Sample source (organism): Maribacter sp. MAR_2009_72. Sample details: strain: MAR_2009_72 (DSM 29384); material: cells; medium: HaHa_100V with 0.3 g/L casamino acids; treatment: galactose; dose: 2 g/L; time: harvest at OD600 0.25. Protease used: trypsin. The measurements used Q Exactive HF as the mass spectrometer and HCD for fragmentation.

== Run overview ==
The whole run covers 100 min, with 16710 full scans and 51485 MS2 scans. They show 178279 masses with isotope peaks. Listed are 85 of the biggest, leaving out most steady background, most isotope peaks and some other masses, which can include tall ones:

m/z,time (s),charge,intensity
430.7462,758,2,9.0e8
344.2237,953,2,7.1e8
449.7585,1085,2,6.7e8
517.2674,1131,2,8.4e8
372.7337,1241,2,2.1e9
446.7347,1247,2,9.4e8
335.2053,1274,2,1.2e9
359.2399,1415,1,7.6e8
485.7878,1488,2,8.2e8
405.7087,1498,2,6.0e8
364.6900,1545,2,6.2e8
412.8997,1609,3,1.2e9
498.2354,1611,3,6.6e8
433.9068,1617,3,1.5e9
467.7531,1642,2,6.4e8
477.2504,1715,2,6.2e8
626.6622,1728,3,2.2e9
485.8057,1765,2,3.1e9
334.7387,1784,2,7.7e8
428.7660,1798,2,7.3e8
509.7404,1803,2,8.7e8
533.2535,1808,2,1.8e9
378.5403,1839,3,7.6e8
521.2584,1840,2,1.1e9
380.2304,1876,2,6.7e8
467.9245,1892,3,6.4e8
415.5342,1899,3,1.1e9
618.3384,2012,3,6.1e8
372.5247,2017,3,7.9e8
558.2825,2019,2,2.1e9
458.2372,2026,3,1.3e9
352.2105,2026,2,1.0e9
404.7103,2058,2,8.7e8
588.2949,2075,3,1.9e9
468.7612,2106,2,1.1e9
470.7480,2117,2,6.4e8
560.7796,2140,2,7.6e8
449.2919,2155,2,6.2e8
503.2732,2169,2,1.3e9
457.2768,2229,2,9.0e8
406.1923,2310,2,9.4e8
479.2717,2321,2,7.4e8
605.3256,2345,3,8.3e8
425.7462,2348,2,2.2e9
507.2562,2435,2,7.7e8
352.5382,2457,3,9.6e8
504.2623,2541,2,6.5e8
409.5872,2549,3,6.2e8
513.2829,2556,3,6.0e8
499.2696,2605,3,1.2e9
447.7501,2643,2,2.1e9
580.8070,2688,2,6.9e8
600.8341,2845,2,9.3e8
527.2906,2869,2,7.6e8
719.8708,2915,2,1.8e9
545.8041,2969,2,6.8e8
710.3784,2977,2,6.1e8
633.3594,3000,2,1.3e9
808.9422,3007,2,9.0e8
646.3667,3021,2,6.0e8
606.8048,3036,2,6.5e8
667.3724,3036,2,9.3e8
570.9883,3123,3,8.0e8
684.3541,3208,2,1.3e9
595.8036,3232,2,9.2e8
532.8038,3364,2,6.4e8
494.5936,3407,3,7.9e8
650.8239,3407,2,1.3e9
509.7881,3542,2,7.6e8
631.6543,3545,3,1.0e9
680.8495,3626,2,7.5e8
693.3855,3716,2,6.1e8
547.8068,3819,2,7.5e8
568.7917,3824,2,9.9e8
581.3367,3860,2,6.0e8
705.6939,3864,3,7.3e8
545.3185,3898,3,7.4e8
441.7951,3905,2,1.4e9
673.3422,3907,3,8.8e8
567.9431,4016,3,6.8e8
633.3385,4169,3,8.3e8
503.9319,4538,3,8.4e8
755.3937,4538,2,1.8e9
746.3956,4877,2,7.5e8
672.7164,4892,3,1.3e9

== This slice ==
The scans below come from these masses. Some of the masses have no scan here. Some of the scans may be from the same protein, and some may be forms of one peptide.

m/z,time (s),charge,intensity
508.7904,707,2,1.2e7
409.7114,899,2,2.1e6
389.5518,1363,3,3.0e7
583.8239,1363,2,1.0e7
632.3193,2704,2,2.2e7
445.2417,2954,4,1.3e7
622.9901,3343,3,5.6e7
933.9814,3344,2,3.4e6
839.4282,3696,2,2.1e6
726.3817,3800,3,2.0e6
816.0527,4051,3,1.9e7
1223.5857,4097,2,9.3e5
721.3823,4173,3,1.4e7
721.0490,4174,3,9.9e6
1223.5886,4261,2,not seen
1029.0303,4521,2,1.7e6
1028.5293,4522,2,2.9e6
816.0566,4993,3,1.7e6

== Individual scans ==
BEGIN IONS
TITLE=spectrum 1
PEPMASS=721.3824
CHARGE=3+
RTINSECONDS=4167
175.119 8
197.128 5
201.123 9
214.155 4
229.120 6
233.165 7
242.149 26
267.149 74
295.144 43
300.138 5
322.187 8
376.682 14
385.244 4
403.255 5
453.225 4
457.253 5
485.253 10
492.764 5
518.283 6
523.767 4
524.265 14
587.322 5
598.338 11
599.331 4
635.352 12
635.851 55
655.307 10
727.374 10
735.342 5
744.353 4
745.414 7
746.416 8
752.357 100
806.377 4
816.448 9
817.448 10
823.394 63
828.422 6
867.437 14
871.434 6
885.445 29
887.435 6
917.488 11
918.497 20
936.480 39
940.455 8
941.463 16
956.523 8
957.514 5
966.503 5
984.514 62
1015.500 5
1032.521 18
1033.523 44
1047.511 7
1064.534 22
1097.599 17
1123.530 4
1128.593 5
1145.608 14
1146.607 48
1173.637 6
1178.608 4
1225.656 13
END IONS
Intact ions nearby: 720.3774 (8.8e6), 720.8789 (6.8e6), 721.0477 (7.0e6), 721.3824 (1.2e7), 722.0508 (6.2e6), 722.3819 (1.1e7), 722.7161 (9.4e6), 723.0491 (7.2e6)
Peak labels:
175.119,y1+ +R
453.225,y3+ +FM
524.265,y4+ +A
655.307,y5+ +M
752.357,y6+ +P
376.682,y6++
823.394,y7+ +A
936.480,y8+ +I
1064.534,y9+ +Q
322.187,b3+ +LAH
485.253,b4+ +Y
598.338,b5+ +I
727.374,b6+ +E
828.422,b7+ +T
885.445,b8+ +G
984.514,b9+ +V
492.764,b9++
1097.599,b10+ +I
1225.656,b11+ +Q
1047.511,y9-NH3+
867.437,b8-H2O+
966.503,b9-H2O+
457.253,a4+
956.523,a9+
214.155,internal IQ-CO
242.149,internal IQ
300.138,internal APM
Call: LAHYIETGVIQIAPMAFMR selected as M+1
How sure: almost certain

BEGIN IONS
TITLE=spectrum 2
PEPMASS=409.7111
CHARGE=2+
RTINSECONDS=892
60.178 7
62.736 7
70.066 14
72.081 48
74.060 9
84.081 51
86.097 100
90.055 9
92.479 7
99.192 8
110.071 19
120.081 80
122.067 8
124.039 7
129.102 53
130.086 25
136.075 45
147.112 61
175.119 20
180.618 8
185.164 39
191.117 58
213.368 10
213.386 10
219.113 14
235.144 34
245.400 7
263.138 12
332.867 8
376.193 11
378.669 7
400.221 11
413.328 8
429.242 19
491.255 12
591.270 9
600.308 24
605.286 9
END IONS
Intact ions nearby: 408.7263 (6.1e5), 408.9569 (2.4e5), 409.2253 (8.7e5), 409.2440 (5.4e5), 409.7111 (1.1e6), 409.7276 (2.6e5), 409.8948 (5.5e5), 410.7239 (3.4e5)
Peak labels:
147.112,y1+ +K
429.242,y4+ +PNA
600.308,y6+ +GN
219.113,b2+ +AF
129.102,y1-H2O+
130.086,y1-NH3+
191.117,a2+
70.066,Imm-P
84.081,Imm-K-NH3
120.081,Imm-F
Call: AFGNPNAK
How sure: about even

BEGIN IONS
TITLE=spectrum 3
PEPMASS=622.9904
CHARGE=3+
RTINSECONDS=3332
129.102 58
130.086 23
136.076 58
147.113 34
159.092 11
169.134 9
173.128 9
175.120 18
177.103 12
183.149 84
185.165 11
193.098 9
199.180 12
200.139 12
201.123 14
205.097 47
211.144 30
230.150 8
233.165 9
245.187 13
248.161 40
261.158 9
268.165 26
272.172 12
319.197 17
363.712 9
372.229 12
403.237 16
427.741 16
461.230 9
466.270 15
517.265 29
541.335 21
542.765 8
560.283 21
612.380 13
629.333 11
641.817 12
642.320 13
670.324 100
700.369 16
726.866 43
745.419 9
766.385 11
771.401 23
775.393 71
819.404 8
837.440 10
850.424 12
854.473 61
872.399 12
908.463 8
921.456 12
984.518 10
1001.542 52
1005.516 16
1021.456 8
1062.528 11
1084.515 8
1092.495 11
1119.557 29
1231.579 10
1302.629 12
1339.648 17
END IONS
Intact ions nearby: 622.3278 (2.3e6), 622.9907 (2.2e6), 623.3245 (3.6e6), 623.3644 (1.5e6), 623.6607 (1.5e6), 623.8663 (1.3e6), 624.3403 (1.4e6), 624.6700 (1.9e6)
Peak labels:
147.113,y1+ +K
248.161,y2+ +T
319.197,y3+ +A
466.270,y4+ +F
629.333,y5+ +Y
700.369,y6+ +A
771.401,y7+ +A
908.463,y8+ +H
1005.516,y9+ +P
1062.528,y10+ +G
1119.557,y11+ +G
560.283,y11++
641.817,y12++ +Y
1339.648,y13+ +G
670.324,y13++
726.866,y14++ +L
775.393,y15++ +P
517.265,y15+++
205.097,b2+ +FG
129.102,y1-H2O+
130.086,y1-NH3+
230.150,y2-H2O+
766.385,y15-H2O++
177.103,a2+
183.149,internal IP-CO
211.144,internal IP
268.165,internal GIP
136.076,Imm-Y
642.320,y12++ 13C
Call: FGIPLGYGGPHAAYFATK
How sure: almost certain

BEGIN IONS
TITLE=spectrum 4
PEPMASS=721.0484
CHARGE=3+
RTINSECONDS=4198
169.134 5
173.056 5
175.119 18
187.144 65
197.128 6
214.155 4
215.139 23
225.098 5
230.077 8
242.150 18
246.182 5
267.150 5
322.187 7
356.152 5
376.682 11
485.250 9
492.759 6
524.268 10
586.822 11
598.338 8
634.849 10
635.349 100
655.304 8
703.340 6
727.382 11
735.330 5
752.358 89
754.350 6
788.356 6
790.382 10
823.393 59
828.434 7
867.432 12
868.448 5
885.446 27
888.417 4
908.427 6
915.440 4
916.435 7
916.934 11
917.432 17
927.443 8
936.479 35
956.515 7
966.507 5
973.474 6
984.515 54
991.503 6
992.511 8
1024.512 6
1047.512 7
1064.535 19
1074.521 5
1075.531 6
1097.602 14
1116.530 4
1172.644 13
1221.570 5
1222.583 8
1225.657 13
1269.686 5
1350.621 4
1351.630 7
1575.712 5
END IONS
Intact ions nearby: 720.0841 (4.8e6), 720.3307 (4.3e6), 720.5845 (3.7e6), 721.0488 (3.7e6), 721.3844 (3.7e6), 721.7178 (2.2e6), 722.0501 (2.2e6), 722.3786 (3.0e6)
Peak labels:
175.119,y1+ +R
524.268,y4+ +AFM
655.304,y5+ +M
752.358,y6+ +P
376.682,y6++
823.393,y7+ +A
936.479,y8+ +I
1064.535,y9+ +Q
322.187,b3+ +LAH
485.250,b4+ +Y
598.338,b5+ +I
727.382,b6+ +E
885.446,b8+ +TG
984.515,b9+ +V
492.759,b9++
1097.602,b10+ +I
1225.657,b11+ +Q
735.330,y6-NH3+
1047.512,y9-NH3+
867.432,b8-H2O+
966.507,b9-H2O+
956.515,a9+
214.155,internal IQ-CO
242.150,internal IQ
Call: LAHYIETGVIQIAPMAFMR
How sure: almost certain

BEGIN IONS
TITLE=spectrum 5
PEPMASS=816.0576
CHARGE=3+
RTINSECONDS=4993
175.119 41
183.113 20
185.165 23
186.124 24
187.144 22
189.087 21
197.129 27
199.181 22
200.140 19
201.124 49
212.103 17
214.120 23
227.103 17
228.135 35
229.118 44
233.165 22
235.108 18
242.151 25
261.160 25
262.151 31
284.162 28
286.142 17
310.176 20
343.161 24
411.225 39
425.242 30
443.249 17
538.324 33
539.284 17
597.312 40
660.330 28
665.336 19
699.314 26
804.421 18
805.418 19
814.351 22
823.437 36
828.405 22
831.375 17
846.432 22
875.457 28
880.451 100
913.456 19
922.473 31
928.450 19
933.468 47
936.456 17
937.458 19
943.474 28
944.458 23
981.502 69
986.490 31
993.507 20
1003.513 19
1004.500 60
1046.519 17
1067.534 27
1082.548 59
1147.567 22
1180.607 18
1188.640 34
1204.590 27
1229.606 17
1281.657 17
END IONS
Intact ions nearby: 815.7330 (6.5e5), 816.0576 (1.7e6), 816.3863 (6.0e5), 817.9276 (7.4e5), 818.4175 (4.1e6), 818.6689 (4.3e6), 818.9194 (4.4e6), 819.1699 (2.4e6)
Peak labels:
310.176,y2+ +YK
411.225,y3+ +T
539.284,y4+ +Q
823.437,y7+ +GNL
880.451,y8+ +G
981.502,y9+ +T
1082.548,y10+ +T
1229.606,y11+ +F
189.087,b2+ +ST
831.375,b7+
944.458,b8+ +I
805.418,y7-H2O+
284.162,b3-H2O+
699.314,b6-H2O+
814.351,b7-NH3+
343.161,internal IND
Call: STINDWNIDASFTTGGNLQTYK
How sure: almost certain

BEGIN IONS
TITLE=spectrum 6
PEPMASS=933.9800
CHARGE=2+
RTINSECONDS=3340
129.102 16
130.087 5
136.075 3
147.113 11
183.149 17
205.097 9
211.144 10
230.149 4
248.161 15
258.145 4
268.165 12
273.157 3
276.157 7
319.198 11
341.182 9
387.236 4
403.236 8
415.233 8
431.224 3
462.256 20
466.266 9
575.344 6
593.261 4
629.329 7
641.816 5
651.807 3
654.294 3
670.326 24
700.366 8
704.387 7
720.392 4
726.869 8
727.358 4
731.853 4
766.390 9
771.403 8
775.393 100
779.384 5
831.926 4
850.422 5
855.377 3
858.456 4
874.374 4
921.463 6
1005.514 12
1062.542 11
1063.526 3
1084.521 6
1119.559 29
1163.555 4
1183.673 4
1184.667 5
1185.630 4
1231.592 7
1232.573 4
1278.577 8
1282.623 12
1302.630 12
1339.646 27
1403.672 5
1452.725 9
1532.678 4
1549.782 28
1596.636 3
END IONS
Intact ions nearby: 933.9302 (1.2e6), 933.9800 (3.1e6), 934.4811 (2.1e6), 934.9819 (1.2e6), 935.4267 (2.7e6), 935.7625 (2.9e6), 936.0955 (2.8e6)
The same neutral mass as scan 3, in a different charge state and at about the same time. Shared peaks include scan 3's y9+, y10+, y11+, y12++, y13+, y13++, y14++ and y15++.
Peak labels:
147.113,y1+ +K
248.161,y2+ +T
319.198,y3+ +A
466.266,y4+ +F
629.329,y5+ +Y
700.366,y6+ +A
771.403,y7+ +A
1005.514,y9+ +PH
1062.542,y10+ +G
1119.559,y11+ +G
1282.623,y12+ +Y
641.816,y12++
1339.646,y13+ +G
670.326,y13++
1452.725,y14+ +L
726.869,y14++
1549.782,y15+ +P
775.393,y15++
205.097,b2+ +FG
415.233,b4+ +IP
129.102,y1-H2O+
130.087,y1-NH3+
230.149,y2-H2O+
766.390,y15-H2O++
387.236,a4+
183.149,internal IP-CO
211.144,internal IP
268.165,internal GIP
136.075,Imm-Y
Call: FGIPLGYGGPHAAYFATK
How sure: almost certain

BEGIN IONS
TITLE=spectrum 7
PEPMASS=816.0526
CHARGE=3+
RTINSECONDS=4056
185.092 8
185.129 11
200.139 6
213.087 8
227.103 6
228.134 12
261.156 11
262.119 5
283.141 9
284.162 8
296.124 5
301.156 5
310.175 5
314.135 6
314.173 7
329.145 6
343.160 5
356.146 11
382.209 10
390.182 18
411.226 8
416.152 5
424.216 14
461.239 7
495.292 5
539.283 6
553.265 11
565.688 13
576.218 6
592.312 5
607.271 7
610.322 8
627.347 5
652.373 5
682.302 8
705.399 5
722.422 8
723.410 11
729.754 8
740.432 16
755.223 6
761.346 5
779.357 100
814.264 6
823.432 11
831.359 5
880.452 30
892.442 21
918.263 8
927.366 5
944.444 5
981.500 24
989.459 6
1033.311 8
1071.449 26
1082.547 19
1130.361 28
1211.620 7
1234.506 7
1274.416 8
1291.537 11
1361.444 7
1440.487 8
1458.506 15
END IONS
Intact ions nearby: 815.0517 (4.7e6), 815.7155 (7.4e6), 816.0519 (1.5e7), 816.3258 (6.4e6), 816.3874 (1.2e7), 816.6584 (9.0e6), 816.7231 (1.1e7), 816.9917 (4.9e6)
The same precursor as scan 5, but 16 min earlier. Recurring here: scan 5's b8+, y2+, y3+, y4+, y7+, y8+, y9+ and y10+.
Peak labels:
310.175,y2+ +YK
411.226,y3+ +T
539.283,y4+ +Q
652.373,y5+ +L
823.432,y7+ +GN
880.452,y8+ +G
981.500,y9+ +T
1082.547,y10+ +T
831.359,b7+
944.444,b8+ +I
1211.620,y11-H2O+
284.162,b3-H2O+
Call: STINDWNIDASFTTGGNLQTYK
How sure: highly likely

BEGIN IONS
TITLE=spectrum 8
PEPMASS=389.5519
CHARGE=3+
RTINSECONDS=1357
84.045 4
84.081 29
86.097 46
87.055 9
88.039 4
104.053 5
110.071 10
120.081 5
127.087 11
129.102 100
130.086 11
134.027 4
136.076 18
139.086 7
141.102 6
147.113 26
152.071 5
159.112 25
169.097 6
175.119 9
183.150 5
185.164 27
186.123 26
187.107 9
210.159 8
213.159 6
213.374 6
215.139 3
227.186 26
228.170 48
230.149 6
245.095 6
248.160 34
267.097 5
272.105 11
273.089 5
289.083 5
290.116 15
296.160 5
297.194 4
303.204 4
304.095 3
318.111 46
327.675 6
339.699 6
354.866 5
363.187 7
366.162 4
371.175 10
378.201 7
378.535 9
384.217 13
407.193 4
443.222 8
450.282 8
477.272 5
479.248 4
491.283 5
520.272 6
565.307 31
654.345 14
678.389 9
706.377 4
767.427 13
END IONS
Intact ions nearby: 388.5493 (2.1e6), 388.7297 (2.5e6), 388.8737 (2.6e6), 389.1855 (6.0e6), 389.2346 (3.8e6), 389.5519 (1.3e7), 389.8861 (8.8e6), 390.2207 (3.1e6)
Peak labels:
147.113,y1+ +K
248.160,y2+ +T
363.187,y3+ +D
491.283,y4+ +K
654.345,y5+ +Y
327.675,y5++
767.427,y6+ +I
384.217,y6++
477.272,y8++ +SV
129.102,y1-H2O+
130.086,y1-NH3+
230.149,y2-H2O+
87.055,a1+
186.123,a2+
407.193,internal YKD
520.272,internal IYKD
84.081,Imm-K-NH3
86.097,Imm-L/I
88.039,Imm-D
136.076,Imm-Y
Call: NVSVIYKDTK
How sure: almost certain

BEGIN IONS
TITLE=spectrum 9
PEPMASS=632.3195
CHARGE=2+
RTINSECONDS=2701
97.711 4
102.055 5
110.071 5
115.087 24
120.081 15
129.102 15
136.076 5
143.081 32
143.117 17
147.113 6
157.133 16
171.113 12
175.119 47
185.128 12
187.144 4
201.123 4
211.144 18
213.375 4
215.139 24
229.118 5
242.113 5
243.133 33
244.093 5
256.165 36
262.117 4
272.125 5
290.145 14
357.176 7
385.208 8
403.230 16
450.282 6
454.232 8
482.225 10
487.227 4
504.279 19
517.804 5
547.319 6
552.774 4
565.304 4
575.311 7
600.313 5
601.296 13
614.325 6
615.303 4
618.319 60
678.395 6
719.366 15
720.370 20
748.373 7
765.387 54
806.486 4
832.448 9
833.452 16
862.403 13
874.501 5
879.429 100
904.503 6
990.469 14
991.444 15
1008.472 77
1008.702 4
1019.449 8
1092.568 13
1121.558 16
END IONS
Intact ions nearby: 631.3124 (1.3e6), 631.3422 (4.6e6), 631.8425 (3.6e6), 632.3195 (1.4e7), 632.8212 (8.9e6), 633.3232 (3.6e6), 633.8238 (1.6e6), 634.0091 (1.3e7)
Peak labels:
175.119,y1+ +R
290.145,y2+ +D
403.230,y3+ +L
504.279,y4+ +T
618.319,y5+ +N
765.387,y6+ +F
879.429,y7+ +N
1008.472,y8+ +E
1121.558,y9+ +L
143.081,b2+ +AA
256.165,b3+ +L
385.208,b4+ +E
600.313,y5-H2O+
601.296,y5-NH3+
862.403,y7-NH3+
990.469,y8-H2O+
991.444,y8-NH3+
552.774,y9-NH3++
482.225,b5-NH3+
115.087,a2+
157.133,internal AL-CO
185.128,internal AL
187.144,internal TL-CO
201.123,internal LD-CO
215.139,internal TL
229.118,internal LD
243.133,internal LE
244.093,internal EN
262.117,internal NF
357.176,internal LEN
102.055,Imm-E
120.081,Imm-F
Call: AALENFNTLDR
How sure: almost certain

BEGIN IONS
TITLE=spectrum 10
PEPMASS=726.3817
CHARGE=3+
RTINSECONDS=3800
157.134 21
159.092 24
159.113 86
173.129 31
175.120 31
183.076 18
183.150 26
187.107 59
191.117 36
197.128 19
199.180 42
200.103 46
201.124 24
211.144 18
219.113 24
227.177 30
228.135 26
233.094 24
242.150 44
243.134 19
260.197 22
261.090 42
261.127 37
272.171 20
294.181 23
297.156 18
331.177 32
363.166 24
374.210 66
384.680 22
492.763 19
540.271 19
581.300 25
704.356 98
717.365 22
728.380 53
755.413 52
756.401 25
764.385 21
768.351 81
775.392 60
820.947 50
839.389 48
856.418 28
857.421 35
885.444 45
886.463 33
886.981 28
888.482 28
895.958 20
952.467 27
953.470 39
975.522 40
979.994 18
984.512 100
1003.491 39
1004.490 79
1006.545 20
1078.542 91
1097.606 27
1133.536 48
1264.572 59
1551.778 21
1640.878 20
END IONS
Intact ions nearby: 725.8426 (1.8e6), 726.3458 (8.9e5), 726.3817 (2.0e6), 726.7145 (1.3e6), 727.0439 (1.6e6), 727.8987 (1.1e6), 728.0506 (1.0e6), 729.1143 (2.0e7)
Relative to scan 4, this peptide measures about 16.00 Da heavier. Recurring here: scan 4's b8+, b9+, b9++, b10+ and y1+. Shifted by that mass, divided by the ion's charge: that scan's y6+ to 768.351, y6++ to 384.680, y7+ to 839.389, y8+ to 952.467.
Peak labels:
175.120,y1+ +R
768.351,y6+
384.680,y6++
839.389,y7+ +A
952.467,y8+ +I
243.134,b4++
885.444,b8+
984.512,b9+ +V
492.763,b9++
1097.606,b10+ +I
704.356,y6-CH4SO+
775.392,y7-CH4SO+
717.365,y13-NH3++
157.134,a2+
Call: LAHYIETGVIQIAPM[Oxidation]AFMR
How sure: about even
Next best: LAHYIETGVIQIAPMAFM[Oxidation]R (less likely)
Positional isomers that this scan does not fully resolve.

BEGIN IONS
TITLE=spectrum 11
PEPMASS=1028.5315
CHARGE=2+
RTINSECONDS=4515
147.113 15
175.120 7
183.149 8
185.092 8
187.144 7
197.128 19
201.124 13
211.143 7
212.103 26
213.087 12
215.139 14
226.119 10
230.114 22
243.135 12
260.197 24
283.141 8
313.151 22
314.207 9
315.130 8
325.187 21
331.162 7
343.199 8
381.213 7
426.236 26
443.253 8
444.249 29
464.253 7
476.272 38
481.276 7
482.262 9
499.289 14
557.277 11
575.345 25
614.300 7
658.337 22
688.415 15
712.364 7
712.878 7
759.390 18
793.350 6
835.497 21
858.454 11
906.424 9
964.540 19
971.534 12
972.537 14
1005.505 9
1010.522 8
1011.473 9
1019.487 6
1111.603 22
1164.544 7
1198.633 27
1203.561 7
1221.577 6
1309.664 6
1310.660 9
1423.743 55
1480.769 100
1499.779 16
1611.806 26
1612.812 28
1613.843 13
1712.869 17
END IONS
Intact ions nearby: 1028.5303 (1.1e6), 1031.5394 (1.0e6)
Peak labels:
147.113,y1+ +K
260.197,y2+ +I
476.272,y4+ +SE
575.345,y5+ +V
688.415,y6+ +I
835.497,y7+ +F
964.540,y8+ +E
1111.603,y9+ +F
1198.633,y10+ +S
1423.743,y12+ +PQ
712.364,y12++
1480.769,y13+ +G
1611.806,y14+ +M
1712.869,y15+ +T
215.139,b2+ +LT
343.199,b3+ +Q
444.249,b4+ +T
1309.664,y11-NH3+
197.128,b2-H2O+
325.187,b3-H2O+
426.236,b4-H2O+
557.277,b5-H2O+
614.300,b6-H2O+
187.144,a2+
212.103,internal TQ-H2O
226.119,internal PQ
230.114,internal TQ
243.135,internal EI
283.141,internal GPQ
313.151,internal PQS
331.162,internal TQT
1310.660,y11-NH3+ 13C
1612.812,y14+ 13C
Call: LTQTMGPQSFEFIVSEIK selected as M+1
How sure: almost certain

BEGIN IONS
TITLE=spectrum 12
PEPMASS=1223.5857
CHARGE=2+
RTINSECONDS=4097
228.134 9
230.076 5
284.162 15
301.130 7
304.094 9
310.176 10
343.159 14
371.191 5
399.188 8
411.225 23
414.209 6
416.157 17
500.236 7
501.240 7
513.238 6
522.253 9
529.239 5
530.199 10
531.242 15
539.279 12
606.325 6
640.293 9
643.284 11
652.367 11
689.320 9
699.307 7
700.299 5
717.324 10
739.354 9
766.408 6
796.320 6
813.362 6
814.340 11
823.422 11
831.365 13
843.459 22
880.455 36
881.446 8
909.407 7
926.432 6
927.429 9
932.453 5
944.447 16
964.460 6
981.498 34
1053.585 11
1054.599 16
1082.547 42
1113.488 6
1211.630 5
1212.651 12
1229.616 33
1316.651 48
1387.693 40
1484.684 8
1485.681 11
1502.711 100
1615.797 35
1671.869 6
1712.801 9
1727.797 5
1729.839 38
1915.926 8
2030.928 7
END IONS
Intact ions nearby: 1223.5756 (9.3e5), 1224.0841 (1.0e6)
Same neutral mass as scan 5, in a different charge state, but 15 min earlier. The peaks in common include scan 5's y2+, y3+, y4+, y7+, y8+, y9+, y10+ and y11+.
Peak labels:
310.176,y2+ +YK
411.225,y3+ +T
539.279,y4+ +Q
652.367,y5+ +L
766.408,y6+ +N
823.422,y7+ +G
880.455,y8+ +G
981.498,y9+ +T
1082.547,y10+ +T
1229.616,y11+ +F
1316.651,y12+ +S
1387.693,y13+ +A
1502.711,y14+ +D
1615.797,y15+ +I
1729.839,y16+ +N
1915.926,y17+ +W
2030.928,y18+ +D
531.242,b5+
717.324,b6+ +W
831.365,b7+ +N
944.447,b8+ +I
522.253,y4-NH3+
964.460,y9-NH3+
1484.684,y14-H2O+
1485.681,y14-NH3+
1712.801,y16-NH3+
284.162,b3-H2O+
399.188,b4-NH3+
513.238,b5-H2O+
699.307,b6-H2O+
700.299,b6-NH3+
813.362,b7-H2O+
814.340,b7-NH3+
926.432,b8-H2O+
927.429,b8-NH3+
1113.488,b10-NH3+
228.134,internal IN
230.076,internal ND
301.130,internal WN
343.159,internal IND
416.157,internal NDW
529.239,internal INDW
530.199,internal NDWN
Call: STINDWNIDASFTTGGNLQTYK
How sure: almost certain

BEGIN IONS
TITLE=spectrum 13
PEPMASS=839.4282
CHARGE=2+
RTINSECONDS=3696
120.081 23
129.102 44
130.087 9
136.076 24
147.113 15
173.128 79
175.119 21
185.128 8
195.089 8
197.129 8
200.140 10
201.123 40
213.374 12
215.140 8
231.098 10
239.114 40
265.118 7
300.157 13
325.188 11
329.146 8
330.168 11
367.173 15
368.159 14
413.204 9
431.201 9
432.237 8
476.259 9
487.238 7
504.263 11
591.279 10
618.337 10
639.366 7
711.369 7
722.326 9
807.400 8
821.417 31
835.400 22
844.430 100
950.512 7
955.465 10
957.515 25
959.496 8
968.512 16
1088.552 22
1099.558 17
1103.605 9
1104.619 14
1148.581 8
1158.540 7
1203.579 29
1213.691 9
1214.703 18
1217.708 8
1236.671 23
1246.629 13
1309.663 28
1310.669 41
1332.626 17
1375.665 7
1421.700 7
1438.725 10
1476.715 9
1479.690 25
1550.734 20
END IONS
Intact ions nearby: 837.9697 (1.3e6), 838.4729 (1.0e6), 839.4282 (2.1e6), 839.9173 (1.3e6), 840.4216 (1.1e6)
Peak labels:
147.113,y1+ +K
968.512,y8+
1099.558,y9+ +M
1246.629,y10+ +F
1375.665,y11+ +E
1476.715,y12+ +T
201.123,b2+ +TV
129.102,y1-H2O+
130.087,y1-NH3+
950.512,y8-H2O+
413.204,b4-H2O+
173.128,a2+
330.168,internal VTE
120.081,Imm-F
Call: TVTEFMESLNQHLK selected as M+1
How sure: highly likely

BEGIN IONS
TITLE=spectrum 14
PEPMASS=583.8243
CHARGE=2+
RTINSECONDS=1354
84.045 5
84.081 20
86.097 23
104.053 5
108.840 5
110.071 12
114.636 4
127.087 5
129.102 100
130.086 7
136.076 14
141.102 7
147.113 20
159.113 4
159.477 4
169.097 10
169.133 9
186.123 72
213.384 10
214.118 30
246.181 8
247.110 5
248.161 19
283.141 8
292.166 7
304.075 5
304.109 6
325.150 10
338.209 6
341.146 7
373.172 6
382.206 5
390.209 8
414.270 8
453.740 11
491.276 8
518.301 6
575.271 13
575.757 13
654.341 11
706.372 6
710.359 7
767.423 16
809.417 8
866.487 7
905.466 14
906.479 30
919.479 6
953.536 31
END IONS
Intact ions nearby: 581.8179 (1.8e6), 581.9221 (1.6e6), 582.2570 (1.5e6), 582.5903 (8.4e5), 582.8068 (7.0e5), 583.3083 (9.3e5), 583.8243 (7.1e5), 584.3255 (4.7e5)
The same neutral mass as scan 8, in a different charge state and at about the same time. Shared peaks include that scan's y1+, y2+, y4+, y5+ and y6+.
Peak labels:
147.113,y1+ +K
248.161,y2+ +T
491.276,y4+ +KD
654.341,y5+ +Y
767.423,y6+ +I
866.487,y7+ +V
953.536,y8+ +S
214.118,b2+ +NV
919.479,b8+
129.102,y1-H2O+
130.086,y1-NH3+
283.141,b3-H2O+
382.206,b4-H2O+
186.123,a2+
84.081,Imm-K-NH3
86.097,Imm-L/I
136.076,Imm-Y
Call: NVSVIYKDTK
How sure: almost certain

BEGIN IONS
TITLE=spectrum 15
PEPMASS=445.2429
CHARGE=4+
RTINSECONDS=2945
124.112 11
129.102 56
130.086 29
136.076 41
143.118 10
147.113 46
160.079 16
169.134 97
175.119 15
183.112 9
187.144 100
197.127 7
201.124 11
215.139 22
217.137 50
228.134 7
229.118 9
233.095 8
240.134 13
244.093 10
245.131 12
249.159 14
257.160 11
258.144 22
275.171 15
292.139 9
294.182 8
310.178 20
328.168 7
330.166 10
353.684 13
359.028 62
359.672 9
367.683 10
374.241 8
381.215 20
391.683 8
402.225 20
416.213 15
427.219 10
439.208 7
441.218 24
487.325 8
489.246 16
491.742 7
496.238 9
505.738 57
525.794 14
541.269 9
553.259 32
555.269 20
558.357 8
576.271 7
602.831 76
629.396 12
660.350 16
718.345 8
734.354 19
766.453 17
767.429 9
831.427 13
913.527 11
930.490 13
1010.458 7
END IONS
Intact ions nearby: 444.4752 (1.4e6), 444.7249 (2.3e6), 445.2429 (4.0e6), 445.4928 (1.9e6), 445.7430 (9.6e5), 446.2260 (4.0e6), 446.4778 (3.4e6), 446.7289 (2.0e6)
Peak labels:
147.113,y1+ +K
275.171,y2+ +Q
374.241,y3+ +V
487.325,y4+ +L
558.357,y5+ +A
629.396,y6+ +A
766.453,y7+ +H
913.527,y8+ +F
525.794,y9++ +H
602.831,y11++ +PG
402.225,y11+++
660.350,y12++ +D
245.131,b2+ +LM
129.102,y1-H2O+
130.086,y1-NH3+
257.160,y2-H2O+
258.144,y2-NH3+
328.168,b3-H2O+
217.137,a2+
292.139,internal PGH
330.166,internal TLD
427.219,internal TLDP
439.208,internal PGHF
576.271,internal PGHFH
Call: LMTLDPGHFHAALVQK
How sure: almost certain

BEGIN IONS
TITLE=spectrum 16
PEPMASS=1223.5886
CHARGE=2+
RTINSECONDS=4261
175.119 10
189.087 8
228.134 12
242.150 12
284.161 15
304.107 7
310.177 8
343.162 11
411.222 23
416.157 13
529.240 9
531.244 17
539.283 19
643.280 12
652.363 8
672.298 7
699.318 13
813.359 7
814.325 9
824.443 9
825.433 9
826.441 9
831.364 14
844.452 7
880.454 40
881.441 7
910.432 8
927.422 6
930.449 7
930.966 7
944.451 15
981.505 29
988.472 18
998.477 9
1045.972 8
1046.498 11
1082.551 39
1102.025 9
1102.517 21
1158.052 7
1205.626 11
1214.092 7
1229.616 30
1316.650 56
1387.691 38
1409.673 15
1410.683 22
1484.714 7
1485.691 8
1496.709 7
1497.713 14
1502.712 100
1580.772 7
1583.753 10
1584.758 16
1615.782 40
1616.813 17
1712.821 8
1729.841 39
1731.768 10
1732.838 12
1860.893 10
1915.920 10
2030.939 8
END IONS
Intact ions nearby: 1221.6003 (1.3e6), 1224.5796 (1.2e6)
The same precursor as scan 12, but 3 min later. Shared peaks include that scan's y11+, y12+, y13+, y14+, y15+, y16+, y17+ and y18+.
Peak labels:
310.177,y2+ +YK
411.222,y3+ +T
539.283,y4+ +Q
652.363,y5+ +L
880.454,y8+ +GGN
981.505,y9+ +T
1082.551,y10+ +T
1229.616,y11+ +F
1316.650,y12+ +S
1387.691,y13+ +A
1502.712,y14+ +D
1615.782,y15+ +I
1729.841,y16+ +N
1915.920,y17+ +W
2030.939,y18+ +D
189.087,b2+ +ST
531.244,b5+ +IND
831.364,b7+ +WN
944.451,b8+ +I
1484.714,y14-H2O+
1485.691,y14-NH3+
1712.821,y16-NH3+
284.161,b3-H2O+
699.318,b6-H2O+
813.359,b7-H2O+
927.422,b8-NH3+
228.134,internal IN
242.150,internal LQ
343.162,internal IND
416.157,internal NDW
529.240,internal INDW
Call: STINDWNIDASFTTGGNLQTYK
How sure: highly likely

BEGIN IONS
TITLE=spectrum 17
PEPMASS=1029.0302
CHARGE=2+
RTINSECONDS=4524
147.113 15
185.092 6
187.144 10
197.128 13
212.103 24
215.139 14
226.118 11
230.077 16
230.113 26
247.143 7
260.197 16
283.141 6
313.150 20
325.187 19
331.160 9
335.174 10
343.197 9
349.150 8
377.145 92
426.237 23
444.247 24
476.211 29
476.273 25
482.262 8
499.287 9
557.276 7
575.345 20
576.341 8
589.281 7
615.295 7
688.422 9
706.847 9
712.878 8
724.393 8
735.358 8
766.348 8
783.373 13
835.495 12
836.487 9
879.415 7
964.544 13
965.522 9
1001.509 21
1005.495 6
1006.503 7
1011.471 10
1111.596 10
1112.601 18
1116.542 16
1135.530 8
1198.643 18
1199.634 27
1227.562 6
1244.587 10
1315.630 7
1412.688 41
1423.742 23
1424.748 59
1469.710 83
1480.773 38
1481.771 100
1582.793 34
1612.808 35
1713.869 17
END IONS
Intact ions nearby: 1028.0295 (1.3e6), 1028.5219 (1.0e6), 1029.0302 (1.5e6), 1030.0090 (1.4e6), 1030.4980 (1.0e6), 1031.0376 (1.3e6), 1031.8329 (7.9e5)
Peak labels:
147.113,y1+ +K
260.197,y2+ +I
476.273,y4+ +SE
575.345,y5+ +V
688.422,y6+ +I
835.495,y7+ +F
964.544,y8+ +E
1111.596,y9+ +F
1198.643,y10+ +S
1423.742,y12+ +PQ
1480.773,y13+ +G
215.139,b2+ +LT
343.197,b3+ +Q
444.247,b4+ +T
197.128,b2-H2O+
325.187,b3-H2O+
426.237,b4-H2O+
557.276,b5-H2O+
187.144,a2+
283.141,internal GPQ
313.150,internal PQS
331.160,internal TQT
1112.601,y9+ 13C
1424.748,y12+ 13C
1481.771,y13+ 13C
Call: LTQTMGPQSFEFIVSEIK selected as M+2
How sure: about even
Next best: LTQTMGPQ[Deamidated]SFEFIVSEIK selected as M+1 (about even)
Either deamidation, or the instrument picked a heavier isotope.

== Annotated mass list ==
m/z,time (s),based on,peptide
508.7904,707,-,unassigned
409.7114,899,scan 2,AFGNPNAK (uncertain)
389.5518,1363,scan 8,NVSVIYKDTK
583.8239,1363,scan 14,NVSVIYKDTK
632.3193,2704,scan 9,AALENFNTLDR
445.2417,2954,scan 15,LMTLDPGHFHAALVQK
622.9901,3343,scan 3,FGIPLGYGGPHAAYFATK
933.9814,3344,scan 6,FGIPLGYGGPHAAYFATK
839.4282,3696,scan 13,TVTEFMESLNQHLK selected as M+1
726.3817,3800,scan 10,LAHYIETGVIQIAPM[Oxidation]AFMR (site uncertain)
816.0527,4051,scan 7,STINDWNIDASFTTGGNLQTYK
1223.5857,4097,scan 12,STINDWNIDASFTTGGNLQTYK
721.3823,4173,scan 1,LAHYIETGVIQIAPMAFMR selected as M+1
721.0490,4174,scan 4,LAHYIETGVIQIAPMAFMR
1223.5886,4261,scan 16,STINDWNIDASFTTGGNLQTYK
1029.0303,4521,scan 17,LTQTMGPQSFEFIVSEIK selected as M+2 (uncertain)
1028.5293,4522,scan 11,LTQTMGPQSFEFIVSEIK selected as M+1
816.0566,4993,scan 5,STINDWNIDASFTTGGNLQTYK